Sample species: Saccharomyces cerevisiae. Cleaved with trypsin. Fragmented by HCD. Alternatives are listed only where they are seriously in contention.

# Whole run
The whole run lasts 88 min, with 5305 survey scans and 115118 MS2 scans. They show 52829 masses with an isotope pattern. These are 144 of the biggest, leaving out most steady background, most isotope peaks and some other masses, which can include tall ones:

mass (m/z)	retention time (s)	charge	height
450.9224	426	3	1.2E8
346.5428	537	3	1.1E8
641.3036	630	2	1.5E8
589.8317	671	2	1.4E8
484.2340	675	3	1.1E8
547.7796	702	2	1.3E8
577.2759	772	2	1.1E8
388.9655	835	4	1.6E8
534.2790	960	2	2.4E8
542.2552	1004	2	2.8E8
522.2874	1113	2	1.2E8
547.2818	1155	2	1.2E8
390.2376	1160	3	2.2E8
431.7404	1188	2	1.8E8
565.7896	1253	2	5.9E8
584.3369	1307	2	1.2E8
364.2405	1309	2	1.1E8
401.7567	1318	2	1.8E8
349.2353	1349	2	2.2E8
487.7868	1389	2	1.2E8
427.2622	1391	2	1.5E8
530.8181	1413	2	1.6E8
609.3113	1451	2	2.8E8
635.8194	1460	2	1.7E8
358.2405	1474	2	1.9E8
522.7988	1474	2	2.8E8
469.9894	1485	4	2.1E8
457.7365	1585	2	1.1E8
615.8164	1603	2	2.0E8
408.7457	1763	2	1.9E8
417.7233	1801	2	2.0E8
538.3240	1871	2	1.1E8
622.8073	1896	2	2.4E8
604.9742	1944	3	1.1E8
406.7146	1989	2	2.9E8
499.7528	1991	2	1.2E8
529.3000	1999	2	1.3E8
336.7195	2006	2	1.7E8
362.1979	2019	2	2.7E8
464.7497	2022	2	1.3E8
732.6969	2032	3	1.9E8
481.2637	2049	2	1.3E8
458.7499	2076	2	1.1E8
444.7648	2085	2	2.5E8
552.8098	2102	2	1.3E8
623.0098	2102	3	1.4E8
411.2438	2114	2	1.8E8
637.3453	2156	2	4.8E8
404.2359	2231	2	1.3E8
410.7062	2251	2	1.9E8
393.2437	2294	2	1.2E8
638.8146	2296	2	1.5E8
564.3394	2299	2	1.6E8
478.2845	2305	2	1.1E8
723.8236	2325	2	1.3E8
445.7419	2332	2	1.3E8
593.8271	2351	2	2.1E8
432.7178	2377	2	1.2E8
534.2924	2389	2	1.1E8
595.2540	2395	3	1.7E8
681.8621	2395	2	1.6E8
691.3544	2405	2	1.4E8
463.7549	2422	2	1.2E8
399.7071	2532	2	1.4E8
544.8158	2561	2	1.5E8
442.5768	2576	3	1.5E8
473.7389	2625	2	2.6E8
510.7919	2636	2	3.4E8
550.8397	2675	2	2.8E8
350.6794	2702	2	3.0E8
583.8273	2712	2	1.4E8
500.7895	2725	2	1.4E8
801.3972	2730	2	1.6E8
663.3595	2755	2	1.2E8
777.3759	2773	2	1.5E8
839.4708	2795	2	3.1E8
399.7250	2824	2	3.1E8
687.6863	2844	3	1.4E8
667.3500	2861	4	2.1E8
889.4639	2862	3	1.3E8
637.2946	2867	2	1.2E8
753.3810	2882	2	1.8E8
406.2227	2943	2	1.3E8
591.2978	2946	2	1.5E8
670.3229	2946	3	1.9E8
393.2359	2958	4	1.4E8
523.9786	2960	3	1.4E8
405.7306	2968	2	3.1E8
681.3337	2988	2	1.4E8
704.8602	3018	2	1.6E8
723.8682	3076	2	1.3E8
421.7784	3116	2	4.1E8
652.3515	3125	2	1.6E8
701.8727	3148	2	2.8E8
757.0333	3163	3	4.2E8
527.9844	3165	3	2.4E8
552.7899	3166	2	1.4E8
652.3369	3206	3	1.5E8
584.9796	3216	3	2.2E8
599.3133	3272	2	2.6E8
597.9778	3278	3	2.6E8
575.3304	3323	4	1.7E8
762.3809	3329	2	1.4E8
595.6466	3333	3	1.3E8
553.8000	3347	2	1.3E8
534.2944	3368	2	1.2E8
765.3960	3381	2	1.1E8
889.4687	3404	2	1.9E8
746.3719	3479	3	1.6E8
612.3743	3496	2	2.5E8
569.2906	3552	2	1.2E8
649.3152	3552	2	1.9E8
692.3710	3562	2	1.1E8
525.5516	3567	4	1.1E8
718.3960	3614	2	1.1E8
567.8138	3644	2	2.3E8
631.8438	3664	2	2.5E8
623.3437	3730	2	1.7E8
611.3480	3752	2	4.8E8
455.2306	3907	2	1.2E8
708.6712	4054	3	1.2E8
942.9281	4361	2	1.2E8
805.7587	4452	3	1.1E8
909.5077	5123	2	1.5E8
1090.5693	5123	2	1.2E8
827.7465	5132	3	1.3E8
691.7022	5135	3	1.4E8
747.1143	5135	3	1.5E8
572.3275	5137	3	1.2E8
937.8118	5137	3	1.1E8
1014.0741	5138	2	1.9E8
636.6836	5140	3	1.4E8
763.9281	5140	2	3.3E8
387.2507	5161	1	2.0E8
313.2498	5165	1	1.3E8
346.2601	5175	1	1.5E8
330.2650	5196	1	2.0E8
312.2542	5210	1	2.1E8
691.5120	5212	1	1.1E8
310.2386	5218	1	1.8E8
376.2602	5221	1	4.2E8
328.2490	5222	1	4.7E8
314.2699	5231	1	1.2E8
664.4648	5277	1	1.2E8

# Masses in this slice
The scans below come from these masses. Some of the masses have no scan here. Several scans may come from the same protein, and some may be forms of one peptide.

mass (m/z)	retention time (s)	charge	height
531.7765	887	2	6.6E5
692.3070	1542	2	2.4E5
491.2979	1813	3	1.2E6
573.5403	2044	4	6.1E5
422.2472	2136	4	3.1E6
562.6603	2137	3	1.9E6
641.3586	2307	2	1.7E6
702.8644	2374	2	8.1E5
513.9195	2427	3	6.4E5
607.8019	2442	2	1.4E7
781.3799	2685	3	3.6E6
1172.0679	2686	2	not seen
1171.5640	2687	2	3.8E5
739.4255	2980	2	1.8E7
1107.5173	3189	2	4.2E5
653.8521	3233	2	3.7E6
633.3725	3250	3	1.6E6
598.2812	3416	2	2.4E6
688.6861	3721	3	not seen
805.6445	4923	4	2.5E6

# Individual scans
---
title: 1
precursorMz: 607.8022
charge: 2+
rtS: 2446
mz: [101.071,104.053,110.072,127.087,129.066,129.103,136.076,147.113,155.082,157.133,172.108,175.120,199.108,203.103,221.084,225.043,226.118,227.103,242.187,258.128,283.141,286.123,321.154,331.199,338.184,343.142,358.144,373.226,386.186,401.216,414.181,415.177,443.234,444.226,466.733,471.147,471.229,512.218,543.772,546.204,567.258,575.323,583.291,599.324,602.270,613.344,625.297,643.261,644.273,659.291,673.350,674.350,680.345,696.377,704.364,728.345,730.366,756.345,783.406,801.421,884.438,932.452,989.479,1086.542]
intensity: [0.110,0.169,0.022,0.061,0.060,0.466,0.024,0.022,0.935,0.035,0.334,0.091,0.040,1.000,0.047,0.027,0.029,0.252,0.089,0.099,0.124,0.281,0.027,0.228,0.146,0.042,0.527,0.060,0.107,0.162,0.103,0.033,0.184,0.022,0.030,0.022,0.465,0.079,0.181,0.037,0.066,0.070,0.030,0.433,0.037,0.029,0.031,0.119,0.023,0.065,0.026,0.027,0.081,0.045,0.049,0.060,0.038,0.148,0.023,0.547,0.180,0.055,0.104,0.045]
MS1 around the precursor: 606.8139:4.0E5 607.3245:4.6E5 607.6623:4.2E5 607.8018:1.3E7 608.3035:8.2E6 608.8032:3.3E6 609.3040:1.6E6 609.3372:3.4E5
Proposed peptide: GAPGMPEMLKPS - 0.99
Interpreted peaks: y2 (203.10), y7 (801.42), int MPE (358.14), int PEML (471.23), int PEMLK (599.32), int PGM (286.12), y3 (331.20), y10^2+ (543.77), imm(M) (104.05), y7^2+ (401.22), b4 (283.14), int PGMPEM (643.26), a2 (101.07), a5 (386.19), y9 (989.48), b5 (414.18), int PGMPE (512.22), y5 (575.32), int MLK (373.23), b2 (129.07), y8 (932.45), y6 (704.36), y10 (1086.54), int PEMLKP (696.38), y8^2+ (466.73), b3 (226.12), y7-H2O (783.41)

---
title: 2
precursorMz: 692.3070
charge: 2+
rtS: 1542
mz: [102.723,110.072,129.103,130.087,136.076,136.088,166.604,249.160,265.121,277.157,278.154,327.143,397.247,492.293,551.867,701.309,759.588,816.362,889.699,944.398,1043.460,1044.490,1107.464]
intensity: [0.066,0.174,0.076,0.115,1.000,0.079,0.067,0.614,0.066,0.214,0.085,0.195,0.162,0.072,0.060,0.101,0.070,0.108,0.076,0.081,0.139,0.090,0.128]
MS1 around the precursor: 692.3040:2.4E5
Proposed peptide: YLYENNM(ox)LHGN - 0.75
Interpreted peaks: imm(Y) (136.08), a2 (249.16), b2 (277.16), y3 (327.14), imm(H) (110.07), y9-CH4SO (1043.46), y9 (1107.46), y6 (701.31), b7 (944.40)

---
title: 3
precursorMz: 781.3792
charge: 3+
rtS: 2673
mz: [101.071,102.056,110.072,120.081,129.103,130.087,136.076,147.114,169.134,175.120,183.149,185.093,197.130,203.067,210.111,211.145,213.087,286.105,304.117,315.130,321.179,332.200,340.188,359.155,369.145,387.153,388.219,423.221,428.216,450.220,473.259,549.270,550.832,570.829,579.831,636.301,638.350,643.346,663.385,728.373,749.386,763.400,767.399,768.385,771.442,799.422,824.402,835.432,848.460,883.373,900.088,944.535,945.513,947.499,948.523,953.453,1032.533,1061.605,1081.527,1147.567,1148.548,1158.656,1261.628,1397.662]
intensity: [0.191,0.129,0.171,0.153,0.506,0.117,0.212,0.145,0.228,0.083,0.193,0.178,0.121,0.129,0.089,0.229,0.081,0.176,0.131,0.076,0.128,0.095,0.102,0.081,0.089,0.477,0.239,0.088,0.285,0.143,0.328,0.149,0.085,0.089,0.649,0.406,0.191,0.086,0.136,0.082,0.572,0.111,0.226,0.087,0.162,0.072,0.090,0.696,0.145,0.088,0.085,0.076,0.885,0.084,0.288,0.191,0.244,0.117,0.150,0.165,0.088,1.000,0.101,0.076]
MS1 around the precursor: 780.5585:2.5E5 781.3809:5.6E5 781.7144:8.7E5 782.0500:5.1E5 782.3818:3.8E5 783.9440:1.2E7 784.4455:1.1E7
Proposed peptide: KSPDPIEGEQNDSPVLSSWEK - 0.99
Interpreted peaks: y8 (945.51), y6 (749.39), y1-H2O (129.10), y5 (636.30), y8^2+ (473.26), b4 (428.22), y9 (1032.53), b7 (767.40), b6 (638.35), b9 (953.45), imm(Q) (101.07), y10 (1147.57), b10 (1081.53), y4 (549.27), y1 (147.11), y7 (848.46), imm(E) (102.06), y1-NH3 (130.09), int PIE (340.19), y11 (1261.63), b8 (824.40), int GEQ (315.13)

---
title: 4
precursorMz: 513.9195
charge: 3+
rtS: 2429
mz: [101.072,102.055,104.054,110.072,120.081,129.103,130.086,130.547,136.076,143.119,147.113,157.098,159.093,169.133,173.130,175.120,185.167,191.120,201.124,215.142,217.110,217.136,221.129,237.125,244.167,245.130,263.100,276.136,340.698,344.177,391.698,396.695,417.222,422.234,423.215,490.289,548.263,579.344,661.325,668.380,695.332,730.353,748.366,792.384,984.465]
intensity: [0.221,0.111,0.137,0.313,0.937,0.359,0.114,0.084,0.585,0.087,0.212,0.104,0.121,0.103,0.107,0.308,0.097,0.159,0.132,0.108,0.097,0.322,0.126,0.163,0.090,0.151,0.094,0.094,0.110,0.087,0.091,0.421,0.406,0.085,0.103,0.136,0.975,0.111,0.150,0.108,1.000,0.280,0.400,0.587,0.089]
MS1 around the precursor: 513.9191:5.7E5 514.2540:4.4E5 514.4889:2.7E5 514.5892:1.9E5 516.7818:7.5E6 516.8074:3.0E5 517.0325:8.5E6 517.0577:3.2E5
Proposed peptide: KGGVFN(deam)GSPFMNQR - 0.80
Interpreted peaks: y5 (695.33), y4 (548.26), imm(F) (120.08), y6 (792.38), y6^2+ (396.70), y3 (417.22), b8 (748.37), int GV-CO (129.10), int PF-CO (217.14), y1 (175.12), b8-H2O (730.35), imm(Q) (101.07), int PF (245.13), imm(M) (104.05), int GV (157.10), b9^2+ (423.22)

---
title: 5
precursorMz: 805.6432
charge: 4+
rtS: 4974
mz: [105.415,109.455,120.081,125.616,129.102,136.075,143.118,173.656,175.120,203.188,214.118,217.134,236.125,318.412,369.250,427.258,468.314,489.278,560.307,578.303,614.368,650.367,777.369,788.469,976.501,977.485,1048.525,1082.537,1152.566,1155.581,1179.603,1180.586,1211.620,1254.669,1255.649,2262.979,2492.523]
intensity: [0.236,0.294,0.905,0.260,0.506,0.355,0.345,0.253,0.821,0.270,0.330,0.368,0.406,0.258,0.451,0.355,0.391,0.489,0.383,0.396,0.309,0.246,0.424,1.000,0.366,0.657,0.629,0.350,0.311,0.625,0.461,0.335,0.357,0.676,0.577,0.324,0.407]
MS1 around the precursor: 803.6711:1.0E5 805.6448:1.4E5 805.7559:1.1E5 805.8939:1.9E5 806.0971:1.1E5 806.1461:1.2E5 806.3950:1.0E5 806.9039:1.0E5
Proposed peptide: unassigned

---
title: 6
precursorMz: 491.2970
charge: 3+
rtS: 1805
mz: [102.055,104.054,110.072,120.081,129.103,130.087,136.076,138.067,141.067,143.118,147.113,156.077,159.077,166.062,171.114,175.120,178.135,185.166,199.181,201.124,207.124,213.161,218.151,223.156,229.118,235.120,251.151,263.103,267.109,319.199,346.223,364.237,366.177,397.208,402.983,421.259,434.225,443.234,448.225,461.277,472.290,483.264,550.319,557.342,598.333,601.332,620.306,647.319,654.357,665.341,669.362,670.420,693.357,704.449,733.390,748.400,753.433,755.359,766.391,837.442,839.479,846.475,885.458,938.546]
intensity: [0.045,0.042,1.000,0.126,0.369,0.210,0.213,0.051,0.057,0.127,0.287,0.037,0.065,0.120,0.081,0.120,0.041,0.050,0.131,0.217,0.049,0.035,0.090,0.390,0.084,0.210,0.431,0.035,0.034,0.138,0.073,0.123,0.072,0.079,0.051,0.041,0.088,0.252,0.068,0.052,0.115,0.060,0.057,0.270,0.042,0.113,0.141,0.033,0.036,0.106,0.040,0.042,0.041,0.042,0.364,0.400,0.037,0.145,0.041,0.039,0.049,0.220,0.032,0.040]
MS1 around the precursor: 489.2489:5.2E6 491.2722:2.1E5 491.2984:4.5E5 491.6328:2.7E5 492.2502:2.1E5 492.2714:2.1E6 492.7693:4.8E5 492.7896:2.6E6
Proposed peptide: AVLHLVAVAHSAGVK - 0.95
Interpreted peaks: imm(H) (110.07), y1-H2O (129.10), y1 (147.11), y1-NH3 (130.09), a2 (143.12), int LHL (364.24), b2 (171.11), y5 (461.28), y9 (839.48), b7 (704.45), y6 (598.33), b4 (421.26), y10 (938.55)

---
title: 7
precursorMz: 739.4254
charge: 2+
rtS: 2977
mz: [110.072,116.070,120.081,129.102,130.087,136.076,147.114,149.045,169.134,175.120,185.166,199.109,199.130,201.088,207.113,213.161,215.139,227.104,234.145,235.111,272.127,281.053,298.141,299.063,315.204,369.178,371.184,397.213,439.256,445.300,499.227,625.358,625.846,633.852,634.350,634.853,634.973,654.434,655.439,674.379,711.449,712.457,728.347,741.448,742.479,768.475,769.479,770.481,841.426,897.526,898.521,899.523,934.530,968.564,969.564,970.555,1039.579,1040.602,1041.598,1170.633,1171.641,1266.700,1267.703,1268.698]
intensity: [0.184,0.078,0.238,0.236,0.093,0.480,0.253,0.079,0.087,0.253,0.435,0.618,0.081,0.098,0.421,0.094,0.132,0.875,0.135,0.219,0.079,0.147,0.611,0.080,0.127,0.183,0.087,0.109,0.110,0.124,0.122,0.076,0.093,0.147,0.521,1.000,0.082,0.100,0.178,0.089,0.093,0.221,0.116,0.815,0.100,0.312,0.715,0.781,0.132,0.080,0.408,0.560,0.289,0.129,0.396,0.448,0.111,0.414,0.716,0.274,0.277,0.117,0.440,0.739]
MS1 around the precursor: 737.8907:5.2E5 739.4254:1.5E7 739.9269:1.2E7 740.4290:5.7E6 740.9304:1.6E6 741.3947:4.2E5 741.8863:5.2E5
Proposed peptide: IVPEAAEGGPIGLVR - 0.90
Interpreted peaks: a2 (185.17), y8 (768.48), y1 (175.12), y10 (968.56), y11 (1039.58), b4 (439.26), y6 (654.43), b2 (213.16), y7 (711.45), y14-NH3^2+ (674.38), y9 (897.53)

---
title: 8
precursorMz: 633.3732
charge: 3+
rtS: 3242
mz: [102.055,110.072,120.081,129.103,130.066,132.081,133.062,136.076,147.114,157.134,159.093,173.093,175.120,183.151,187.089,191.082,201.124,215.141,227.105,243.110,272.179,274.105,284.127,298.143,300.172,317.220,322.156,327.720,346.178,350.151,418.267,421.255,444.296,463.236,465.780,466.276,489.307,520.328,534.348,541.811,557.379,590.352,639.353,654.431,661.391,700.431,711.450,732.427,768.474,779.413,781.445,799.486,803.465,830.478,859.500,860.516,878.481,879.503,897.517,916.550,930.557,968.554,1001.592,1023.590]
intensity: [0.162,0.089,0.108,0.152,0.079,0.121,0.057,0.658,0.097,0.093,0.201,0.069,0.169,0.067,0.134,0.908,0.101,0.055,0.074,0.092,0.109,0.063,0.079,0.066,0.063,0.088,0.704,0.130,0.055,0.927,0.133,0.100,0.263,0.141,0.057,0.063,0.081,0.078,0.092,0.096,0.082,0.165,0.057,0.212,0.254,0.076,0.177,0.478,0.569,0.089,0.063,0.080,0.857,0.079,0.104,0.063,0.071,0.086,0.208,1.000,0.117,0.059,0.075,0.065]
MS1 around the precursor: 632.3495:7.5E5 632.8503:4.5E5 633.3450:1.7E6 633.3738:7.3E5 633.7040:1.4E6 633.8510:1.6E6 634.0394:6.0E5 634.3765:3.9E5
Compared with scan 7, this peptide measures about 420.26 Da heavier. The peaks in common include that scan's y1, y6, y7, y8, y9 and y10. Moved by the same mass: scan 7's b4 to 859.50 (b8 here).
Proposed peptide: LIGHIVPEAAEGGPIGLVR - 0.99
Interpreted peaks: y8 (768.47), y4 (444.30), y6 (654.43), y9 (897.52), y7 (711.45), y1 (175.12), imm(E) (102.06), y6^2+ (327.72), b9 (930.56), b8 (859.50), b4 (421.26), b5 (534.35), imm(H) (110.07), y9-H2O (879.50), y5 (557.38), b10 (1001.59), int PEA (298.14), y10 (968.55), b9^2+ (465.78)

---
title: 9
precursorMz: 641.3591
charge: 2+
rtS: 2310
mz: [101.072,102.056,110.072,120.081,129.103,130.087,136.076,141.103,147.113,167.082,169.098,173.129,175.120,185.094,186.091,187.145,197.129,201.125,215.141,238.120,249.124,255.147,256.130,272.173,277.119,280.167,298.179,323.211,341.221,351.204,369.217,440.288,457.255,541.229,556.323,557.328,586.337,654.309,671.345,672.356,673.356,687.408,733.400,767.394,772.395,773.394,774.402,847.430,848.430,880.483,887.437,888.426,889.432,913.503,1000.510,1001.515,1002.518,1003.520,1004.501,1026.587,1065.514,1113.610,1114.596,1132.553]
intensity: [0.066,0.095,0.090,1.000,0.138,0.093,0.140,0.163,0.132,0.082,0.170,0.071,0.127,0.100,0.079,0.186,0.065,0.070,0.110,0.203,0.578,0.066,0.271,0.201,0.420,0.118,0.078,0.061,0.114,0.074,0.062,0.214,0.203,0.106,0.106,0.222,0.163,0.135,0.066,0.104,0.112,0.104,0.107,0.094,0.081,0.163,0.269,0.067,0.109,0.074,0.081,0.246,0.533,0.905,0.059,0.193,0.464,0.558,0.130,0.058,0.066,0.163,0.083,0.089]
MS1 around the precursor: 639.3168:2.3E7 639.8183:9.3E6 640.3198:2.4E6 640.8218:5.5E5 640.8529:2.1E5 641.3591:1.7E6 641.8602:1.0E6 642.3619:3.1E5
Proposed peptide: APSLPEGQEIIK - 0.85
Interpreted peaks: y8 (913.50), b3 (256.13), y8^2+ (457.26), b3-H2O (238.12), b2 (169.10), y10 (1113.61), a2 (141.10), y1-H2O (129.10), int PEGQEI (654.31), y1 (147.11), b10-H2O (1004.50), int PSL-H2O (280.17), a4 (341.22), int PEGQE (541.23), y6 (687.41), imm(E) (102.06), y1-NH3 (130.09), int PSL (298.18), b4-H2O (351.20), imm(Q) (101.07), b4 (369.22), y9 (1026.59)

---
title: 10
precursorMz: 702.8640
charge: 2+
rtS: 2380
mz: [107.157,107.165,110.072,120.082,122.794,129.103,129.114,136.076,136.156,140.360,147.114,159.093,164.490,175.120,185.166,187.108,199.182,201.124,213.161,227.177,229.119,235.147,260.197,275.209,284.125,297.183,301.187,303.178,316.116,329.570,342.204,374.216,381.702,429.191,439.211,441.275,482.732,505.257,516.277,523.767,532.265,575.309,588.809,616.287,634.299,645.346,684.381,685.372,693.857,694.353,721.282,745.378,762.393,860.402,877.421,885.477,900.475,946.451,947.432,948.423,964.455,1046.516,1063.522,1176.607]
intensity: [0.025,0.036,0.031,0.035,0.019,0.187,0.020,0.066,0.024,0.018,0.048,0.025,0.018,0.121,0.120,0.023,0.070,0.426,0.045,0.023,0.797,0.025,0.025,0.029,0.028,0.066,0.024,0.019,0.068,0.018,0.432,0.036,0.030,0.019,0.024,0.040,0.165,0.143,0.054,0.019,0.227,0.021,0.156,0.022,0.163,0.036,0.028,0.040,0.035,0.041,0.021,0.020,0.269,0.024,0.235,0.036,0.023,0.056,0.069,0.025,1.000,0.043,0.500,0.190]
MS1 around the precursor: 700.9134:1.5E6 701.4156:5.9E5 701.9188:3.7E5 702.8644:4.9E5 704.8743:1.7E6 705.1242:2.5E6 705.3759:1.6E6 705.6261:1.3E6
Proposed peptide: DLLVSDKEMAQR - 0.99
Interpreted peaks: y8 (964.46), b2 (229.12), y9 (1063.52), b3 (342.20), a2 (201.12), y6 (762.39), y7 (877.42), y9^2+ (532.27), y10 (1176.61), y8^2+ (482.73), y5 (634.30), y10^2+ (588.81), y4 (505.26), y1 (175.12), int LV-CO (185.17), int LL-CO (199.18), y8-NH3 (947.43), y8-H2O (946.45), int LV (213.16), precursor-NH3^2+ (694.35), b4 (441.28), y3 (374.22), y11^2+ (645.35), precursor-H2O^2+ (693.86), y6^2+ (381.70), y7-NH3 (860.40), y7^2+ (439.21), b8 (900.48), int LL (227.18), int VS (187.11), y5-H2O (616.29), y6-NH3 (745.38), imm(R) (129.11), y2 (303.18)

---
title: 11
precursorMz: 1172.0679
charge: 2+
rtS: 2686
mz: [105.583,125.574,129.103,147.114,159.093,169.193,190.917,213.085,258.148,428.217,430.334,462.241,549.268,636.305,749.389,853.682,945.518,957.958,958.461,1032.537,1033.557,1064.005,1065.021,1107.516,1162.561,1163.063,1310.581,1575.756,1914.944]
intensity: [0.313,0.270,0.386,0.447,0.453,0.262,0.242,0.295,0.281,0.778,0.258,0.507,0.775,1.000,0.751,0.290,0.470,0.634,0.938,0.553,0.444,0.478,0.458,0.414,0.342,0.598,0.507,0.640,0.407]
Proposed peptide: KSPDPIEGEQNDSPVLSSWEK via the M+1 peak - 0.99
Interpreted peaks: y5 (636.31), y17^2+ isotope (958.46), b4 (428.22), y4 (549.27), y6 (749.39), y14 (1575.76), y17^2+ (957.96), precursor-NH3^2+ (1163.06), y9 (1032.54), b12 (1310.58), y3 (462.24), y19^2+ (1064.01), y8 (945.52), imm(W) (159.09), y1 (147.11), y20^2+ (1107.52), y17 (1914.94), y1-H2O (129.10), precursor-H2O^2+ (1162.56), y2-H2O (258.15)

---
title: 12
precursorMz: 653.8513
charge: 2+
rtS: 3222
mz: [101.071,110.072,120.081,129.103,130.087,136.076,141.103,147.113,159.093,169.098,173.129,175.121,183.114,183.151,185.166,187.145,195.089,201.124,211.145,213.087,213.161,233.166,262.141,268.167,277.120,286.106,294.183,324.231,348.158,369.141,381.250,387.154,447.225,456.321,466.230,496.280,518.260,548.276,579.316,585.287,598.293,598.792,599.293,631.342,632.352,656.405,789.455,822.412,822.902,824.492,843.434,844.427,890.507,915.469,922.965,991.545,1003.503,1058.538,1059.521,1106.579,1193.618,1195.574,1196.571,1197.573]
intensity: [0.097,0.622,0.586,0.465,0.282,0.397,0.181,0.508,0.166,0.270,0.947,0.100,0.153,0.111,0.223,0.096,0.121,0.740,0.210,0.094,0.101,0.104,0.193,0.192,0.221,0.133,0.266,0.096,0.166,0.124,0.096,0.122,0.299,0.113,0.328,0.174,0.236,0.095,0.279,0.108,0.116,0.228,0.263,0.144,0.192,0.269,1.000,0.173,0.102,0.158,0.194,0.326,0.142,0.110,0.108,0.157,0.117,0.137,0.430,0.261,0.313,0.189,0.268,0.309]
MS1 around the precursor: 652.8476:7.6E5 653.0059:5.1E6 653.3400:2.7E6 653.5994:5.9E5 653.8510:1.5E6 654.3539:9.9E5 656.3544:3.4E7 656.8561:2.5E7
Proposed peptide: ISDTTPLIGDFK - 0.99
Interpreted peaks: y7 (789.46), a2 (173.13), b2 (201.12), imm(F) (120.08), y1 (147.11), y1-H2O (129.10), y4 (466.23), y11 (1193.62), y1-NH3 (130.09), y5 (579.32), y2 (294.18), y10 (1106.58), y9^2+ (496.28), y9 (991.55), b2-H2O (183.11), y8 (890.51), int PLI (324.23), int PLIG (381.25)

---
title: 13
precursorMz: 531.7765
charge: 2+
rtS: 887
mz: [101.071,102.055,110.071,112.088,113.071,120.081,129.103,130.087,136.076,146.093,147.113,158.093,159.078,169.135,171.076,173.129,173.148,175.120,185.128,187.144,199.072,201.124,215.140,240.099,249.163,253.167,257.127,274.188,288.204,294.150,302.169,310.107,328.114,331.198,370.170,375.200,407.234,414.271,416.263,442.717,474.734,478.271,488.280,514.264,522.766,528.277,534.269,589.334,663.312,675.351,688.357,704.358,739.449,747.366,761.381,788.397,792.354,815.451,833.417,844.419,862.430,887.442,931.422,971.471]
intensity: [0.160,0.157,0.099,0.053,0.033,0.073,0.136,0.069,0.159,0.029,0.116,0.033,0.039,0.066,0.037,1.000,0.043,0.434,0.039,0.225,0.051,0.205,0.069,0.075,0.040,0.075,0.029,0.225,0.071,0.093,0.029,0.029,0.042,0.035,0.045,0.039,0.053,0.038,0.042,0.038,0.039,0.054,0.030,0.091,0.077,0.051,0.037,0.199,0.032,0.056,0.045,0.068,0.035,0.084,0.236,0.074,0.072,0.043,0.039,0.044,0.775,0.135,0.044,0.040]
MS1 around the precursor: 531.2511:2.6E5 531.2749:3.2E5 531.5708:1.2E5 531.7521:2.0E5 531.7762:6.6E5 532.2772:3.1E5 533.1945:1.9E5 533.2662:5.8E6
Proposed peptide: TVTGDTLAER - 0.99
Interpreted peaks: a2 (173.13), y8 (862.43), y1 (175.12), y7 (761.38), int TL-CO (187.14), b2 (201.12), y5 (589.33), imm(E) (102.06), precursor-H2O^2+ (522.77), int TL (215.14), y6 (704.36), imm(R-NH3) (112.09), b7 (688.36), y8-H2O (844.42), int TG (159.08), int LA (185.13), y3 (375.20), y1-NH3 (158.09), y4 (488.28), b3 (302.17)

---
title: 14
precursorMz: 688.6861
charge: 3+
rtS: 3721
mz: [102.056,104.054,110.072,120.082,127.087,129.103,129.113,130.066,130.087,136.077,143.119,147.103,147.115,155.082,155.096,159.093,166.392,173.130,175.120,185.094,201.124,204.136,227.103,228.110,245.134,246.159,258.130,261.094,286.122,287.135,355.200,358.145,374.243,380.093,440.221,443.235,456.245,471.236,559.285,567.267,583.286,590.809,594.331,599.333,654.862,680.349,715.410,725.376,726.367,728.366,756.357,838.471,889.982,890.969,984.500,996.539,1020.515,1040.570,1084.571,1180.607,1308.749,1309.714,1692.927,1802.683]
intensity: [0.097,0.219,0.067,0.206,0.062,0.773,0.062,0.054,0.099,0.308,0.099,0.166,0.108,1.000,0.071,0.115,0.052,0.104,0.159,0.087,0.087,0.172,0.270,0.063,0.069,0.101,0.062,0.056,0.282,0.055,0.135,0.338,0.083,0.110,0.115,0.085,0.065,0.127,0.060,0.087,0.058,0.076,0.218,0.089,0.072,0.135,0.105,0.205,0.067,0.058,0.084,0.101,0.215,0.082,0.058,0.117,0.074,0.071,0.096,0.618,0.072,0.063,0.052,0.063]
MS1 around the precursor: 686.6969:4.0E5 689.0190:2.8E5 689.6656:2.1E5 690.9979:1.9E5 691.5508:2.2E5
Proposed peptide: PGMPEMLKPSSALMGYGLGK - 0.90
Interpreted peaks: b2 (155.08), y1-H2O (129.10), y12 (1180.61), int MPE (358.15), imm(Y) (136.08), b3 (286.12), imm(M) (104.05), y6 (594.33), y17^2+ (889.98), y7 (725.38), y2 (204.14), y10 (996.54), y1 (147.12), y8 (838.47), y1-NH3 (130.09), imm(E) (102.06), int PEMLK (599.33), b7 (756.36), y4 (374.24), y12^2+ (590.81), y13^2+ (654.86), a3 (258.13), a2 (127.09)

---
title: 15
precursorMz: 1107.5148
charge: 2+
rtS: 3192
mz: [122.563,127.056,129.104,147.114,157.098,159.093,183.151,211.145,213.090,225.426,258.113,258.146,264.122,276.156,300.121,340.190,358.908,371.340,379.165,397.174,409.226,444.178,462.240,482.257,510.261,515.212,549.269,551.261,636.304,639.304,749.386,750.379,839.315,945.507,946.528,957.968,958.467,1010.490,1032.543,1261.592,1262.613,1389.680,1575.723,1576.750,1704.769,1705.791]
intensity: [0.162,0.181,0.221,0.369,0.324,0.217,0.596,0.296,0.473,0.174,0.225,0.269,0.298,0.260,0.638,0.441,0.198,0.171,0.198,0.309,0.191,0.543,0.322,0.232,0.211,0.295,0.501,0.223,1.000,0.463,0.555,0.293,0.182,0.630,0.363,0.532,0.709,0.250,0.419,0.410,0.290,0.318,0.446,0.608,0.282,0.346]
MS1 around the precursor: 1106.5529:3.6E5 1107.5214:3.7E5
Compared with scan 3, this peptide measures about 128.10 Da lighter. Recurring here: scan 3's y1, y4, y5, y6, y8 and y9. Shifted by that mass: scan 3's b4 to 300.12 (b3 here), b6 to 510.26 (b5 here), b7 to 639.30 (b6 here).
Proposed peptide: SPDPIEGEQNDSPVLSSWEK - 0.99
Interpreted peaks: y5 (636.30), y17^2+ isotope (958.47), b3 (300.12), y8 (945.51), int PI-CO (183.15), y6 (749.39), int EGEQ (444.18), y17^2+ (957.97), y4 (549.27), int PD (213.09), b6 (639.30), y14 (1575.72), int PIE (340.19), y9 (1032.54), y11 (1261.59), y1 (147.11), a2 (157.10), y3 (462.24), y12 (1389.68), b4 (397.17), int PI (211.15), y15 (1704.77), y2-H2O (258.15), y2 (276.16), y1-H2O (129.10), imm(W) (159.09), b5 (510.26), b4-H2O (379.17)

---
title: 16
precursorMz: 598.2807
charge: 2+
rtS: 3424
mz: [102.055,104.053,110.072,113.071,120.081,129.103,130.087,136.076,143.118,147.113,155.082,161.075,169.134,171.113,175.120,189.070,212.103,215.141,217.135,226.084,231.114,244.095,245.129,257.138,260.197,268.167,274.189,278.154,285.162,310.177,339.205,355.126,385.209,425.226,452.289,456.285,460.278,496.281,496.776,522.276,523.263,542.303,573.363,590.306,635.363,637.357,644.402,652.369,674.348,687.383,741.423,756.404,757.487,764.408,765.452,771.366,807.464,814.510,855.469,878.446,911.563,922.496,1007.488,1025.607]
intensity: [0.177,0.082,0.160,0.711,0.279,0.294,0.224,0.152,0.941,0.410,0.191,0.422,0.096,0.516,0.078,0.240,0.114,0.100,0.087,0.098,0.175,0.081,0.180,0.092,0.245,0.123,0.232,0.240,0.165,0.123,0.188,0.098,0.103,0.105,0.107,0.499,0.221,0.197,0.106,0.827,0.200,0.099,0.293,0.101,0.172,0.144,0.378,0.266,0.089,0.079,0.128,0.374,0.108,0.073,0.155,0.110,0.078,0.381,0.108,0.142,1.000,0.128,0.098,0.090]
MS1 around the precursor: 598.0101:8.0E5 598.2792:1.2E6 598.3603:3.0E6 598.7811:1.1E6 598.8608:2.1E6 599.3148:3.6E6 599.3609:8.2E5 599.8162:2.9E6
Proposed peptide: GMENELPFMK - 0.99
Interpreted peaks: y4 (522.28), a2 (161.08), y1 (147.11), y1-H2O (129.10), imm(F) (120.08), y2 (278.15), b2 (189.07), y1-NH3 (130.09), imm(E) (102.06), y5 (635.36), y7 (878.45), y3 (425.23), y8 (1007.49), imm(M) (104.05), y6 (764.41)

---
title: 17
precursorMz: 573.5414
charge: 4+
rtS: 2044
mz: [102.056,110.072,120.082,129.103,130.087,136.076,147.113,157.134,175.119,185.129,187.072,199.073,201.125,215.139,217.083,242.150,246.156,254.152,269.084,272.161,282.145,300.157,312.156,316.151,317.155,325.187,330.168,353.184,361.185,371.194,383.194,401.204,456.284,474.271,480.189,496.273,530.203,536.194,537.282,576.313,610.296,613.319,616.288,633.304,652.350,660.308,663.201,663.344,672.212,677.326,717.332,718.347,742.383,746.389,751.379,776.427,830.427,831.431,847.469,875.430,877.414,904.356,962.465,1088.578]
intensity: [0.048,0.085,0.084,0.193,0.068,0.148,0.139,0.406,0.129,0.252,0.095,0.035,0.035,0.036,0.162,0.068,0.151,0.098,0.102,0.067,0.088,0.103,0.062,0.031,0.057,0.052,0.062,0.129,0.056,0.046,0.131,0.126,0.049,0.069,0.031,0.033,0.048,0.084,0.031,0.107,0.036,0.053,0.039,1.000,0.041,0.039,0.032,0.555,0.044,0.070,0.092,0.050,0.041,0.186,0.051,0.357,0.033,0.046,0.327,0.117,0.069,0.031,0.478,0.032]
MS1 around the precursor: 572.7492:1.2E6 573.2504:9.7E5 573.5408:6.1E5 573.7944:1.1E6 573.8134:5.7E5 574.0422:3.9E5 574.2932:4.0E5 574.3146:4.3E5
Proposed peptide: KAYENAIEFHEKDELLDAR - 0.90
Interpreted peaks: y2 (246.16), imm(Y) (136.08), y1 (175.12), imm(H) (110.07), imm(F) (120.08), b6 (677.33), y4 (474.27), b6-H2O^2+ (330.17), y3 (361.19), y10^2+ (613.32), y12^2+ (751.38), imm(E) (102.06), y7 (831.43), y12-H2O^2+ (742.38), b6-NH3 (660.31), y9 (1088.58)
Further peaks fit a co-eluting peptide: ALSEIPMTER, charge 2, m/z 573.80; its peaks: b2 (185.13), b3 (272.16), b4 (401.20), y5 (633.30), y6 (746.39), y8 (962.47)

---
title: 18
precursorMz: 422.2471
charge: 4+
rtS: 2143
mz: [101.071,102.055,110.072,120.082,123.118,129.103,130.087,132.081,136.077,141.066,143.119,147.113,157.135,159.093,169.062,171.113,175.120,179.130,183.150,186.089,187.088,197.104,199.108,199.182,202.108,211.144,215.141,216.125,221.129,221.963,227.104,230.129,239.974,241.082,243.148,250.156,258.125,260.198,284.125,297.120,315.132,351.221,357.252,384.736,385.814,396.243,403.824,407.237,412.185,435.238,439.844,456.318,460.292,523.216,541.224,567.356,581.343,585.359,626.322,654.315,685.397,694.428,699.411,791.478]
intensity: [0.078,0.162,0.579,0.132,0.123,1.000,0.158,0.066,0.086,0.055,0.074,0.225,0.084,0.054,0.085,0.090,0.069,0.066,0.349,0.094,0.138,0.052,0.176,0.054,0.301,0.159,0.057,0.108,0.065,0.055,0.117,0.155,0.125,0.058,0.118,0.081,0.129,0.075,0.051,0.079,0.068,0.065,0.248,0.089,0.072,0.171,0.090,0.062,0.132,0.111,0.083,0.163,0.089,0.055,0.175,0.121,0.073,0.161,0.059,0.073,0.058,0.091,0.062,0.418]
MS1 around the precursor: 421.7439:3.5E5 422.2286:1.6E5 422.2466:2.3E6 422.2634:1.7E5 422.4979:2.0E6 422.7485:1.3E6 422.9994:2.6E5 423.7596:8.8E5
Proposed peptide: PEGQEIIKPLSHPIK - 0.99
Interpreted peaks: y1-H2O (129.10), imm(H) (110.07), y7 (791.48), y3 (357.25), y1 (147.11), a2 (199.11), b5 (541.22), y7^2+ (396.24), imm(E) (102.06), y1-NH3 (130.09), b4 (412.19), b2 (227.10), int PLSH (435.24), y6 (694.43), y8^2+ (460.29), int EGQ-H2O (297.12), imm(Q) (101.07), y2 (260.20), y5 (581.34), b6 (654.32), int EGQ (315.13), y3^2+ (179.13), a6 (626.32), b5-H2O (523.22), b3 (284.13)

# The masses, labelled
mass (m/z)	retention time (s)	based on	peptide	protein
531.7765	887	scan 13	TVTGDTLAER	ILV3
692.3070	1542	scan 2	YLYENNM(ox)LHGN (uncertain)	ILV3, if the peptide is right
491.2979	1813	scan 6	AVLHLVAVAHSAGVK	ILV3
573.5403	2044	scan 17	KAYENAIEFHEKDELLDAR	YIL077C
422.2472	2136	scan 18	PEGQEIIKPLSHPIK	ILV3
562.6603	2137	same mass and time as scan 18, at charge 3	PEGQEIIKPLSHPIK	ILV3
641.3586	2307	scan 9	APSLPEGQEIIK	ILV3
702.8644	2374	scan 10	DLLVSDKEMAQR	ILV3
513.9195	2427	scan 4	KGGVFN(deam)GSPFMNQR (uncertain)	YIL077C, if the peptide is right
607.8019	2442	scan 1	GAPGMPEMLKPS	ILV3
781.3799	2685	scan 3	KSPDPIEGEQNDSPVLSSWEK	YIL077C
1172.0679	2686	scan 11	KSPDPIEGEQNDSPVLSSWEK via the M+1 peak	YIL077C
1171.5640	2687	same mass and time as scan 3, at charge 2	KSPDPIEGEQNDSPVLSSWEK	YIL077C
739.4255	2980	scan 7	IVPEAAEGGPIGLVR	ILV3
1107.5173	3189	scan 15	SPDPIEGEQNDSPVLSSWEK	YIL077C
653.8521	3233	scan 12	ISDTTPLIGDFK	ILV3
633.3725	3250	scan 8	LIGHIVPEAAEGGPIGLVR	ILV3
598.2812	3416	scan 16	GMENELPFMK	YIL077C
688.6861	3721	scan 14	PGMPEMLKPSSALMGYGLGK	ILV3
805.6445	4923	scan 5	unknown	-

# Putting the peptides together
- Scans 1, 6, 7, 8, 9, 10, 12, 13, 14 and 18: 10 peptides of Dihydroxy-acid dehydratase, mitochondrial (ILV3, P39522). These scans cover residues 300-314, 323-334, 369-378, 382-400, 468-489, 507-525 and 540-551 of its 585 residues. Scan 2 may belong here too.
- Scans 3, 11, 15, 16 and 17: 4 peptides of PUP1 protein homolog (YIL077C, P40508). These scans cover residues 16-25, 31-49 and 229-249 of its 320 residues. Scan 4 may belong here too.